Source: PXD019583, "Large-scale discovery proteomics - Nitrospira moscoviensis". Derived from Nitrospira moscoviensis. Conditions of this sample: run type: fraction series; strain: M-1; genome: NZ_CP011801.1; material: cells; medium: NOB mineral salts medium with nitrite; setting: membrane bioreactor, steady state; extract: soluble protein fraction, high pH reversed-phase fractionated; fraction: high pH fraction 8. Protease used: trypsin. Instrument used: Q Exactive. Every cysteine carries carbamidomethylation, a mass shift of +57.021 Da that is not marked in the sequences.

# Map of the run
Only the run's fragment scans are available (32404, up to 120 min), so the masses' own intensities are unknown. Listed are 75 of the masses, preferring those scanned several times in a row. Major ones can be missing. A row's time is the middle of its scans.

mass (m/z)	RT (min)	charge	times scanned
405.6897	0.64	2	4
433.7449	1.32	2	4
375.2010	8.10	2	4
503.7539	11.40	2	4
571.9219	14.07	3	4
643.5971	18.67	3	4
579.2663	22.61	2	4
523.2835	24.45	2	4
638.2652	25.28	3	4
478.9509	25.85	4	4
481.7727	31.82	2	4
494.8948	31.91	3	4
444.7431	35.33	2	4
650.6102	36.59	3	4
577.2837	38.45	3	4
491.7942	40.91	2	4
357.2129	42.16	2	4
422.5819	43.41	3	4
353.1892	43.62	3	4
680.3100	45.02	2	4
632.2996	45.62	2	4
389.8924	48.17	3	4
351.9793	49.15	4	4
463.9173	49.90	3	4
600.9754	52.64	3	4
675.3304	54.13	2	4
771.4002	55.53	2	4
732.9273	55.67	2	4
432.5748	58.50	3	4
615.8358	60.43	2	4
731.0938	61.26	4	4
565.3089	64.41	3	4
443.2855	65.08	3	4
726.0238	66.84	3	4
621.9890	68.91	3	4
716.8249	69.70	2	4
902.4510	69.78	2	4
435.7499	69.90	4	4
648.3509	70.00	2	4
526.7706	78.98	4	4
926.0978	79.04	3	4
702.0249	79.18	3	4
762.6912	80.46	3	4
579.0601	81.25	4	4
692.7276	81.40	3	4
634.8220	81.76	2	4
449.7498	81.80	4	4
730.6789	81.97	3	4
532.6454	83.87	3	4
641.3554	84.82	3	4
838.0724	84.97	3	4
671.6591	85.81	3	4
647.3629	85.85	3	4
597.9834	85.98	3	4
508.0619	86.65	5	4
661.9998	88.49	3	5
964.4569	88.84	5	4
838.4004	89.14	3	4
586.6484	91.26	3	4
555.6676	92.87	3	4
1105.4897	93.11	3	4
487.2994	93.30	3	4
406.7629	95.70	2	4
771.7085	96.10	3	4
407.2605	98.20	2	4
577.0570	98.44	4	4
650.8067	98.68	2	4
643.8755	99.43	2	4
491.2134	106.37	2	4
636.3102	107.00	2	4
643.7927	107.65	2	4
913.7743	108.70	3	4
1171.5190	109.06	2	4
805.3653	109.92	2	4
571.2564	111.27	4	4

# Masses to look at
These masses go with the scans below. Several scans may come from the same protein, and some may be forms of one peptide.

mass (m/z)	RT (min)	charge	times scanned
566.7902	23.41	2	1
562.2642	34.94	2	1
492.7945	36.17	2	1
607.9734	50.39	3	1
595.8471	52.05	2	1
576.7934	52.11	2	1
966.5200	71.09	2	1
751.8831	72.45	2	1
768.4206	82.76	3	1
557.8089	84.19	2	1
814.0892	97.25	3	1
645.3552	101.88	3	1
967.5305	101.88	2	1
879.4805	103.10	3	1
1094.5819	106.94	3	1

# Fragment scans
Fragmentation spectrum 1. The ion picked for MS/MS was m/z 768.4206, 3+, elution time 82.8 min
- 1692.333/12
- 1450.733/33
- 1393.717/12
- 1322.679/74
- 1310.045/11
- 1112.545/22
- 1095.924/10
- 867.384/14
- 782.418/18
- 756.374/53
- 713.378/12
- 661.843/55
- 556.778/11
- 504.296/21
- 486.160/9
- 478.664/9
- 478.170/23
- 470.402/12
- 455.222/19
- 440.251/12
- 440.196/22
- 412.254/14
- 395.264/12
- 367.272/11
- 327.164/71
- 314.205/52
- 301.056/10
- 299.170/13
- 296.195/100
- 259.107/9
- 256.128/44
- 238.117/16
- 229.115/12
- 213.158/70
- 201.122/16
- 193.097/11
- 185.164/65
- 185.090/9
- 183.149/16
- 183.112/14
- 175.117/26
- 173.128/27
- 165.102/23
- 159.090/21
Fragment annotation: y1 +R = 175.117; y4 +VMV = 504.296; y6 +HD = 756.374; y10 = 1112.545; y10^2+ = 556.778; y12 +PI = 1322.679; y12^2+ = 661.843; y13 +A = 1393.717; y14 +G = 1450.733; y15^2+ +I = 782.418; b2 +IV = 213.158; b3 +T = 314.205; b3-H2O = 296.195; b4-H2O = 395.264; a2 = 185.164; int VT-CO = 173.128; int VT-H2O = 183.112; int PS = 185.090; int VT = 201.122; int LD = 229.115; int PSA-H2O = 238.117; int PSA = 256.128; int PSAA = 327.164; int PSAAI = 440.251
Match: IVTVPSAAIGAPIGALDHDVMVR picked at isotope +1 - 90%
Source protein: Toxin MazF (mazF, A0A0K2GJX6)

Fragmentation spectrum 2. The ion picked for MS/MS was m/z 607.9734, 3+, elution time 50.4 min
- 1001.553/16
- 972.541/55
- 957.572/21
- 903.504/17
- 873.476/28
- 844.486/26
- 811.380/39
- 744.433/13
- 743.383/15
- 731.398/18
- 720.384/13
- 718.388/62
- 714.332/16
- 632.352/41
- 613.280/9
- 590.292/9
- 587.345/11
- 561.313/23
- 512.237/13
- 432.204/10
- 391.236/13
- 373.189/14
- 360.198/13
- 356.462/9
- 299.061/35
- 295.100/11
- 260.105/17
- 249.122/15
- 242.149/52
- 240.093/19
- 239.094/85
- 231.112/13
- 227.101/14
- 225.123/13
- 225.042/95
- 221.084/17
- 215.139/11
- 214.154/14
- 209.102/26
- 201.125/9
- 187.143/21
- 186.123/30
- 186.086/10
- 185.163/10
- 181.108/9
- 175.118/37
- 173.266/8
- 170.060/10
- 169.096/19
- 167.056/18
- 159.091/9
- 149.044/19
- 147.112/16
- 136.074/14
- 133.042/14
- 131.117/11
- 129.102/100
Fragment annotation: nothing assigned
Match: not identified

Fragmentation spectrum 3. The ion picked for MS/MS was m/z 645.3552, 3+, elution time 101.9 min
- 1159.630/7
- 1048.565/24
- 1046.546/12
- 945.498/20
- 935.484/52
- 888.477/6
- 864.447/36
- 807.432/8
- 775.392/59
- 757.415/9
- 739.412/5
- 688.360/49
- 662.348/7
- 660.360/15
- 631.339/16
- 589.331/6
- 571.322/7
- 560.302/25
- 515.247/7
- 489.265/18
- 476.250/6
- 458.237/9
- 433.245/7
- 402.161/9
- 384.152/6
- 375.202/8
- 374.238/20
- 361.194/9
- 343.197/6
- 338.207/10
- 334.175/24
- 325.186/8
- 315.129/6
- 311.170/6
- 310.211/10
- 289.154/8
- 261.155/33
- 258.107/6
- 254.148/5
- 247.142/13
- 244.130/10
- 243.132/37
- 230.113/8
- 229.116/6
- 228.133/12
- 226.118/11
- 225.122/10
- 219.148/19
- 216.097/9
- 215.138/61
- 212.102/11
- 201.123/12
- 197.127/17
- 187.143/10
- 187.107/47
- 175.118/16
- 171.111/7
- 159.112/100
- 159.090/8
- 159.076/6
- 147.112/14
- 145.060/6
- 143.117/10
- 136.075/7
Fragment annotation: y1 +K = 147.112; y2 +N = 261.155; y3 +L = 374.238; y4 +D = 489.265; y5 +A = 560.302; y6 +A = 631.339; y7 +G = 688.360; y8 +S = 775.392; y9 +L = 888.477; y10 +G = 945.498; y11 +T = 1046.546; y12 +L = 1159.630; b2 +SV = 187.107; b3 +F = 334.175; b4 +V = 433.245; b6 +QT = 662.348; y2-NH3 = 244.130; b7-H2O = 757.415; a2 = 159.112; int GL-CO = 143.117; int SG = 145.060; int TG = 159.076; int GL = 171.111; int TL-CO = 187.143; int TL-H2O = 197.127; int LS = 201.123; int QT-H2O = 212.102; int TL = 215.138; int SGA = 216.097; int VF-CO = 219.148; int VQ = 228.133; int DL = 229.116; int QT = 230.113; int VF = 247.142; int AAD = 258.107; int GAAD = 315.129; int QTL-H2O = 325.186; int QTL = 343.197; int FVQ = 375.202; int FVQT = 476.250
Match: SVFVQTLLTGLSGAADLNK - 99%
Source protein: Peptidase C14 caspase domain-containing protein (NITMOv2_3180, A0A0K2GFF4)
Further peaks fit a co-eluting peptide: ELIAGFWLWR [z=2] - y1 = 175.118; b2 = 243.132; y2 = 361.194; y4 = 660.360; y5 = 807.432; y6 = 864.447; y7 = 935.484; y8 = 1048.565

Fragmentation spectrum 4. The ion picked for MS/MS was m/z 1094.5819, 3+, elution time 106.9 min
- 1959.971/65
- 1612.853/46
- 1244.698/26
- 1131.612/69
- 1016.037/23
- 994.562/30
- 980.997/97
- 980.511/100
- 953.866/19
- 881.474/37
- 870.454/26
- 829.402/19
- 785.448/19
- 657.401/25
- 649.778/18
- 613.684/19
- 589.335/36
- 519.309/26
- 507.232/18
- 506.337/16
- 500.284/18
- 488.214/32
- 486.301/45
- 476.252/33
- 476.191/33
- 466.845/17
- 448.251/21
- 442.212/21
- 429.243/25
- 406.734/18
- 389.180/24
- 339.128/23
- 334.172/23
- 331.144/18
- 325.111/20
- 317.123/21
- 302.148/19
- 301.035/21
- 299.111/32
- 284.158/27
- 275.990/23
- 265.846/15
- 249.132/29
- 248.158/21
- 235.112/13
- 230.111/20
Fragment annotation: y2 +TK = 248.158; y5 +TGL = 519.309; y8 +YQA = 881.474; y9 +I = 994.562; y10 +H = 1131.612; y11 +I = 1244.698; y18^2+ = 980.511; y19^2+ +A = 1016.037; b3 +AAS = 230.111; b5 +FV = 476.252; b6 +L = 589.335; b8-H2O = 785.448; a5 = 448.251; int PGF = 302.148; int PGFAD = 488.214
Match: AASFVLLTSIFTAPGFADEVIHIYQATGLTK - 90%
Source protein: GDP-mannose pyrophosphatase (nudF, A0A0K2G6W8)

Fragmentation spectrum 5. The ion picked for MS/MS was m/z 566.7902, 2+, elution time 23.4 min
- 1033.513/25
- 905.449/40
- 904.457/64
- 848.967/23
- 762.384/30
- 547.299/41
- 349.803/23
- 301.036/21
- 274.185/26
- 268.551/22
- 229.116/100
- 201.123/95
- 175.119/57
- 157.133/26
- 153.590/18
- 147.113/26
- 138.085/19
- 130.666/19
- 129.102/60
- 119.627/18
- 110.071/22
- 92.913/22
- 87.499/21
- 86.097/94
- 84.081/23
Fragment annotation: y1 +R = 175.119; y5 = 547.299; y7 +SQ = 762.384; y9 +AA = 904.457; y10 +E = 1033.513; b2 +VE = 229.116; a2 = 201.123; immonium L/I = 86.097
Match: VEAASQGAMIR - 99%
Source protein: Cation efflux system protein CzcA (czcA, A0A0K2GED4)

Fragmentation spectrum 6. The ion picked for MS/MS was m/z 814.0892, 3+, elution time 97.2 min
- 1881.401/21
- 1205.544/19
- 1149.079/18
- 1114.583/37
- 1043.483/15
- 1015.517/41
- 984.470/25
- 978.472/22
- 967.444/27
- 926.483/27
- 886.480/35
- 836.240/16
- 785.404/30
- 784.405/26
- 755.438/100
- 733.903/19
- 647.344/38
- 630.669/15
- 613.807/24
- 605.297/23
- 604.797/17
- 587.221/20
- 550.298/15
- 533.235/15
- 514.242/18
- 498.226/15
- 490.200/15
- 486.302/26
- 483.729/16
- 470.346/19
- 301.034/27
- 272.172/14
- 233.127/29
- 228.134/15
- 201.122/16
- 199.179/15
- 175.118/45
Fragment annotation: y1 +R = 175.118; y7 = 755.438; y8 +M = 886.480; y9 +E = 1015.517; y10 +V = 1114.583; b8 = 984.470; b10^2+ +LE = 613.807; b8-NH3 = 967.444; b8-H2O^2+ = 483.729; b10-H2O^2+ = 604.797; b10-NH3^2+ = 605.297
Match: QQLDRDEVLEVVEMPLAEAVR picked at isotope +1 - 90%
Source protein: GDP-mannose pyrophosphatase (nudF, A0A0K2G6W8)

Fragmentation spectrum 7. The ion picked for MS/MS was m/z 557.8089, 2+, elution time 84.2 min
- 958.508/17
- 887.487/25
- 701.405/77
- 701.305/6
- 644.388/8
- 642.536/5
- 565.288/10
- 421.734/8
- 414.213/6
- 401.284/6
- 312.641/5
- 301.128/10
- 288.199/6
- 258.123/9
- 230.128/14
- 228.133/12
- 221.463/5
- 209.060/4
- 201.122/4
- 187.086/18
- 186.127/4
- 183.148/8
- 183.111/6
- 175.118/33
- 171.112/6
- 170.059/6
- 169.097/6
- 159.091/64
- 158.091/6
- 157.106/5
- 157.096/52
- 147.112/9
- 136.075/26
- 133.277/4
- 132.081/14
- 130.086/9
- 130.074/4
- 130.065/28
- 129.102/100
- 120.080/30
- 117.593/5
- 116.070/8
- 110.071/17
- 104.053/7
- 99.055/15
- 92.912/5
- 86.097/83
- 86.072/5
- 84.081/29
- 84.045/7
Fragment annotation: y1 +R = 175.118; y2 +L = 288.199; y3 +L = 401.284; y5 +GW = 644.388; y6 +G = 701.405; y7 +W = 887.487; y8 +A = 958.508; b2 +GV = 157.096; b3 +A = 228.133; b4 +W = 414.213; y1-H2O = 157.106; y1-NH3 = 158.091; a2 = 129.102; int VA = 171.112; int AW-CO = 230.128; int AW = 258.123; int WGG = 301.128; immonium L/I = 86.097; immonium W = 159.091
Match: GVAWGGWLLR - 99%
Source protein: NADH-quinone oxidoreductase, membrane subunit L (nuoL, A0A0K2G7Z1)

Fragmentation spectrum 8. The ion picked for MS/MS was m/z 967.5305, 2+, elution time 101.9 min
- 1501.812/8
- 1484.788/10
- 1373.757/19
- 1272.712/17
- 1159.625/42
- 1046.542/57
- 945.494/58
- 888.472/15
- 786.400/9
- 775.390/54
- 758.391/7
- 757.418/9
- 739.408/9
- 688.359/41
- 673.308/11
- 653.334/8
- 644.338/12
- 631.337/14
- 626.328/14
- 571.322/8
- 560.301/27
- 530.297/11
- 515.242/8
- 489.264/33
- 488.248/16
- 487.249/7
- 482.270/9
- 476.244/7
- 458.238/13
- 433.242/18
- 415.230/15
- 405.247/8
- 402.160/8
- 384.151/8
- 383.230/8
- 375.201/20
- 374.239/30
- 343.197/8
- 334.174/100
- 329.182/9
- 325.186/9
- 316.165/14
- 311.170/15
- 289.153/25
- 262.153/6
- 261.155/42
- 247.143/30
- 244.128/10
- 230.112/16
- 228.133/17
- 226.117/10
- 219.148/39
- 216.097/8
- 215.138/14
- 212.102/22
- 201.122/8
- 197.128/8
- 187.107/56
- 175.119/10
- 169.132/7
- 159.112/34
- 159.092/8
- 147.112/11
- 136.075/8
The same neutral mass as scan 3, in a different charge state and at about the same time. Shared peaks include that scan's y5, y6, y7, y8, y9, y10, y11 and y12.
Fragment annotation: y1 +K = 147.112; y2 +N = 261.155; y3 +L = 374.239; y4 +D = 489.264; y5 +A = 560.301; y6 +A = 631.337; y7 +G = 688.359; y8 +S = 775.390; y9 +L = 888.472; y10 +G = 945.494; y11 +T = 1046.542; y12 +L = 1159.625; y13 +L = 1272.712; y14 +T = 1373.757; y15 +Q = 1501.812; b2 +SV = 187.107; b3 +F = 334.174; b4 +V = 433.242; y2-NH3 = 244.128; y15-NH3 = 1484.788; b3-H2O = 316.165; b4-H2O = 415.230; b6-H2O = 644.338; b7-H2O = 757.418; a2 = 159.112; a4 = 405.247; int TL-H2O = 197.128; int LS = 201.122; int QT-H2O = 212.102; int TL = 215.138; int SGA = 216.097; int VF-CO = 219.148; int VQ = 228.133; int QT = 230.112; int VF = 247.143; int VQT-H2O = 311.170; int QTL-H2O = 325.186; int VQT = 329.182; int QTL = 343.197; int FVQ = 375.201; int FVQT = 476.244
Match: SVFVQTLLTGLSGAADLNK - 99%
Source protein: Peptidase C14 caspase domain-containing protein (NITMOv2_3180, A0A0K2GFF4)

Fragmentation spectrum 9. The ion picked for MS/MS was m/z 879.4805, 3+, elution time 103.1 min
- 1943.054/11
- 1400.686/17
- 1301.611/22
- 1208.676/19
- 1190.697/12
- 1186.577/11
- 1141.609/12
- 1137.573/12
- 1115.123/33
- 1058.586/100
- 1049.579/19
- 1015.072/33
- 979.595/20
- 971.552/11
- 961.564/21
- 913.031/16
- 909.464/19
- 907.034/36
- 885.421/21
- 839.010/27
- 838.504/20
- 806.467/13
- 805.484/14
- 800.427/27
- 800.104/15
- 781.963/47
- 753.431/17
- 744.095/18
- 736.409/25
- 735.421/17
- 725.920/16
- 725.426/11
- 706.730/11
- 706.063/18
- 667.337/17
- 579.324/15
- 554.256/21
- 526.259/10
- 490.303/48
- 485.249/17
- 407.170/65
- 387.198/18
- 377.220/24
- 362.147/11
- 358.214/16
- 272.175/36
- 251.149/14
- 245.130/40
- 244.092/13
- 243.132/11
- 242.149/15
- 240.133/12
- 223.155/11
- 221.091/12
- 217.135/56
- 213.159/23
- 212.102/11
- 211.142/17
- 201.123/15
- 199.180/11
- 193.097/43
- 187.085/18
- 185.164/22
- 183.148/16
Fragment annotation: nothing assigned
Match: no confident match

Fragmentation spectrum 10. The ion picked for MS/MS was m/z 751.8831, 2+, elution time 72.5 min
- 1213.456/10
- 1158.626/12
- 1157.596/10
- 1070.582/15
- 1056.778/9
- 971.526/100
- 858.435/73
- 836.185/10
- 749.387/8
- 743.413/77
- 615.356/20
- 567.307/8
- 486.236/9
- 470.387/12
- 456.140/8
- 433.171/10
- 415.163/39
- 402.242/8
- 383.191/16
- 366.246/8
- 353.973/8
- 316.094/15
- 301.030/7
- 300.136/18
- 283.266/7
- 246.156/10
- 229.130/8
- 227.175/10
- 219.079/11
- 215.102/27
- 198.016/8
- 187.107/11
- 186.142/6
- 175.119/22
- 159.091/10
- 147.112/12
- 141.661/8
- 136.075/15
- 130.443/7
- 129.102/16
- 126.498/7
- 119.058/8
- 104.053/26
Fragment annotation: y1 +R = 175.119; y2 +A = 246.156; y4 +GV = 402.242; y6 +VN = 615.356; y8 +GA = 743.413; y9 +D = 858.435; y10 +I = 971.526; y11 +V = 1070.582; b2 +VD = 215.102; b4 +MS = 433.171; y2-NH3 = 229.130; b4-H2O = 415.163; a2 = 187.107; int MS = 219.079; immonium M = 104.053
Match: VDMSVIDGAVNGVAR - 99%
Source protein: NADH-quinone oxidoreductase, membrane subunit L (nuoL, A0A0K2G7Z1)

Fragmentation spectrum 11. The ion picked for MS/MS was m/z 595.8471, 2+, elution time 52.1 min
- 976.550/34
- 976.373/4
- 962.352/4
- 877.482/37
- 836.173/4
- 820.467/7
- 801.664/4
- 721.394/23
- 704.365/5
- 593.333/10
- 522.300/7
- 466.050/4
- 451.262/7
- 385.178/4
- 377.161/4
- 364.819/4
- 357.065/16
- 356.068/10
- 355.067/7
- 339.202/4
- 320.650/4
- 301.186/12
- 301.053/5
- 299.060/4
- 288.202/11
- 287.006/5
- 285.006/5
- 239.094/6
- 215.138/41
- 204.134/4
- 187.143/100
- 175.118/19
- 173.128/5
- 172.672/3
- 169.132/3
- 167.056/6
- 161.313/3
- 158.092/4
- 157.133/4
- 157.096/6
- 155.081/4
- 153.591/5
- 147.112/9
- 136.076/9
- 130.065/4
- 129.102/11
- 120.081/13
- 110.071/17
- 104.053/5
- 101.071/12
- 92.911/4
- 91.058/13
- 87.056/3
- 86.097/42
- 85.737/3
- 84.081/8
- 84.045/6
Fragment annotation: y1 +R = 175.118; y2 +L = 288.202; y3 +Y = 451.262; y4 +A = 522.300; y5 +A = 593.333; y6 +Q = 721.394; y7 +V = 820.467; y8 +G = 877.482; y9 +V = 976.550; b2 +TI = 215.138; y1-NH3 = 158.092; y6-NH3 = 704.365; a2 = 187.143; int VG-CO = 129.102; int VG = 157.096; immonium Q-NH3 = 84.045; immonium L/I = 86.097; immonium Q = 101.071; immonium Y = 136.076
Match: TIVGVQAAYLR - 99%
Source protein: GDP-mannose pyrophosphatase (nudF, A0A0K2G6W8)

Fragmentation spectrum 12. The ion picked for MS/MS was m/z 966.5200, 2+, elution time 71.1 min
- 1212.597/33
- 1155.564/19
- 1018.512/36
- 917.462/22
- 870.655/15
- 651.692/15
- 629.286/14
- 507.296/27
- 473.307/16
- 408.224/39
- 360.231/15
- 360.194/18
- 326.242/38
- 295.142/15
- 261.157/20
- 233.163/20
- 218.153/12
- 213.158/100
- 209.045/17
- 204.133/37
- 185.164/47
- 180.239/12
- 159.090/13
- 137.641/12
Fragment annotation: y2 +GK = 204.133; y9 = 917.462; y10 +T = 1018.512; y11 +H = 1155.564; y12 +G = 1212.597; b2 +LV = 213.158; b3 +I = 326.242; b4 +F = 473.307; y6-NH3 = 629.286; a2 = 185.164; int IF-CO = 233.163; int IF = 261.157; int FF = 295.142; int IFF = 408.224; int VIFF = 507.296
Match: LVIFFVGHTGLTQDAQGK picked at isotope +1 - 90%
Source protein: Peptidase C14 caspase domain-containing protein (NITMOv2_3180, A0A0K2GFF4)

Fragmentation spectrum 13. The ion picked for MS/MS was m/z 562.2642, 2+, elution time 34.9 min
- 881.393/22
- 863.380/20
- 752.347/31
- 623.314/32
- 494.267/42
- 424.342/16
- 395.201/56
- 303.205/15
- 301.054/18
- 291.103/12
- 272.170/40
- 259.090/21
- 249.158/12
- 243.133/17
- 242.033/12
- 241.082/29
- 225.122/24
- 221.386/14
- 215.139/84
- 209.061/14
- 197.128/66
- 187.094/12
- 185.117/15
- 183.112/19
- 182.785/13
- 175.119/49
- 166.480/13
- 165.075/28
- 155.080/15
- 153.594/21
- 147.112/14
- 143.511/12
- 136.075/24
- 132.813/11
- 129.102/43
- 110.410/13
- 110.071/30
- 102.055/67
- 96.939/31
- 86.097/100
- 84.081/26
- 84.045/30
Fragment annotation: y1 +R = 175.119; y3 +GY = 395.201; y4 +V = 494.267; y5 +E = 623.314; y6 +E = 752.347; y7 +E = 881.393; b2 +EL = 243.133; y7-H2O = 863.380; b2-H2O = 225.122; a1 = 102.055; a2 = 215.139; int EE-H2O = 241.082; int EE = 259.090; immonium E-H2O = 84.045; immonium L/I = 86.097; immonium Y = 136.075
Match: ELEEEVGYR - 99%
Source protein: GDP-mannose pyrophosphatase (nudF, A0A0K2G6W8)

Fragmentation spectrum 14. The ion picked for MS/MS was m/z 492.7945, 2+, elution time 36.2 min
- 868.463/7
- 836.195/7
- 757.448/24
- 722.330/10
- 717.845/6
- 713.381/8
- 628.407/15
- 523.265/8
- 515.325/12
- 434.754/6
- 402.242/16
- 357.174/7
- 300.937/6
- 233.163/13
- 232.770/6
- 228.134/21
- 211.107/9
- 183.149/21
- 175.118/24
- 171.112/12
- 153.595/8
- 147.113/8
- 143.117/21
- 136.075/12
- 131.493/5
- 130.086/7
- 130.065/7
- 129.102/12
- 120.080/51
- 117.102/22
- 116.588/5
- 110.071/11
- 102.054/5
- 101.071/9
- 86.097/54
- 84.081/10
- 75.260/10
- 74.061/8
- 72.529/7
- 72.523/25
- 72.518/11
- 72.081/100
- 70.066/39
Fragment annotation: y1 +R = 175.118; y4 +AGV = 402.242; y5 +I = 515.325; y6 +L = 628.407; y7 +E = 757.448; b2 +VQ = 228.134; b3 +E = 357.174; b2-NH3 = 211.107; immonium V = 72.081; immonium L/I = 86.097; immonium Q = 101.071; immonium E = 102.054
Match: VQELIAGVR - 99%
Source protein: Cation efflux system protein CzcA (czcA, A0A0K2GED4)

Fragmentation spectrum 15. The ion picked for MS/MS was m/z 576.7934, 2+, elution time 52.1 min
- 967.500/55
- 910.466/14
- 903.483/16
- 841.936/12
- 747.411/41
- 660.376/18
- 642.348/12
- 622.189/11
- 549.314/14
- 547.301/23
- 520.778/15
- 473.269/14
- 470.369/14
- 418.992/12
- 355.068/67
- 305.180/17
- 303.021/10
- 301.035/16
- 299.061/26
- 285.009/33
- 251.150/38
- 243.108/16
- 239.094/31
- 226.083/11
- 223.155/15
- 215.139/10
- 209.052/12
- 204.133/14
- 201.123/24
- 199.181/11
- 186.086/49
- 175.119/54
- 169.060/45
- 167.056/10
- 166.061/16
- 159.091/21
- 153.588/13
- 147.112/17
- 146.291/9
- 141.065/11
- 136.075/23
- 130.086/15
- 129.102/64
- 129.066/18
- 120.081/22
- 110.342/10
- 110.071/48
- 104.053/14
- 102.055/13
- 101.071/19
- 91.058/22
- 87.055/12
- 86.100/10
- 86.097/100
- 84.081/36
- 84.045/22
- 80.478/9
Fragment annotation: y1 +R = 175.119; y4 +MQL = 547.301; y5 +L = 660.376; y6 +S = 747.411; y7 +Y = 910.466; y8 +G = 967.500; b2 +GQ = 186.086; b3 +G = 243.108; b2-NH3 = 169.060; b3-NH3 = 226.083; immonium Q-NH3 = 84.045; immonium L/I = 86.097; immonium Q = 101.071; immonium M = 104.053; immonium Y = 136.075
Match: GQGYSLMQLR - 99%
Source protein: Cation efflux system protein CzcA (czcA, A0A0K2GED4)

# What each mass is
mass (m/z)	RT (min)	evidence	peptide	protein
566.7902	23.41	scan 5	VEAASQGAMIR	czcA
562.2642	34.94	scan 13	ELEEEVGYR	nudF
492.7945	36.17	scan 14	VQELIAGVR	czcA
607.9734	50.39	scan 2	unassigned	-
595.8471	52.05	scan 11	TIVGVQAAYLR	nudF
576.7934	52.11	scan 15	GQGYSLMQLR	czcA
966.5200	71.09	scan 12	LVIFFVGHTGLTQDAQGK picked at isotope +1	Peptidase C14 caspase domain-containing protein (A0A0K2GFF4)
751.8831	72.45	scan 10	VDMSVIDGAVNGVAR	nuoL
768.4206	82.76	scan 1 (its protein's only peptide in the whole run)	IVTVPSAAIGAPIGALDHDVMVR picked at isotope +1	mazF (rests on one peptide)
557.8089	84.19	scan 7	GVAWGGWLLR	nuoL
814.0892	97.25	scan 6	QQLDRDEVLEVVEMPLAEAVR picked at isotope +1	nudF
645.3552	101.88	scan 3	SVFVQTLLTGLSGAADLNK	Peptidase C14 caspase domain-containing protein (A0A0K2GFF4)
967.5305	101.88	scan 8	SVFVQTLLTGLSGAADLNK	Peptidase C14 caspase domain-containing protein (A0A0K2GFF4)
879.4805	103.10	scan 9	unassigned	-
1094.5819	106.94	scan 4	AASFVLLTSIFTAPGFADEVIHIYQATGLTK	nudF

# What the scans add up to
- Scans 3, 8 and 12: 2 peptides of Peptidase C14 caspase domain-containing protein (NITMOv2_3180, A0A0K2GFF4). These scans cover residues 111-128 and 219-237 of its 457 residues.
- Scans 4, 6, 11 and 13: 4 peptides of GDP-mannose pyrophosphatase (nudF, A0A0K2G6W8). These scans cover residues 83-122, 125-145 and 157-167 of its 171 residues.
- Scans 5, 14 and 15: 3 peptides of Cation efflux system protein CzcA (czcA, A0A0K2GED4). These scans cover residues 147-156, 667-675 and 955-965 of its 1048 residues.
- Scans 7 and 10: 2 peptides of NADH-quinone oxidoreductase, membrane subunit L (nuoL, A0A0K2G7Z1). These scans cover residues 579-603 of its 630 residues.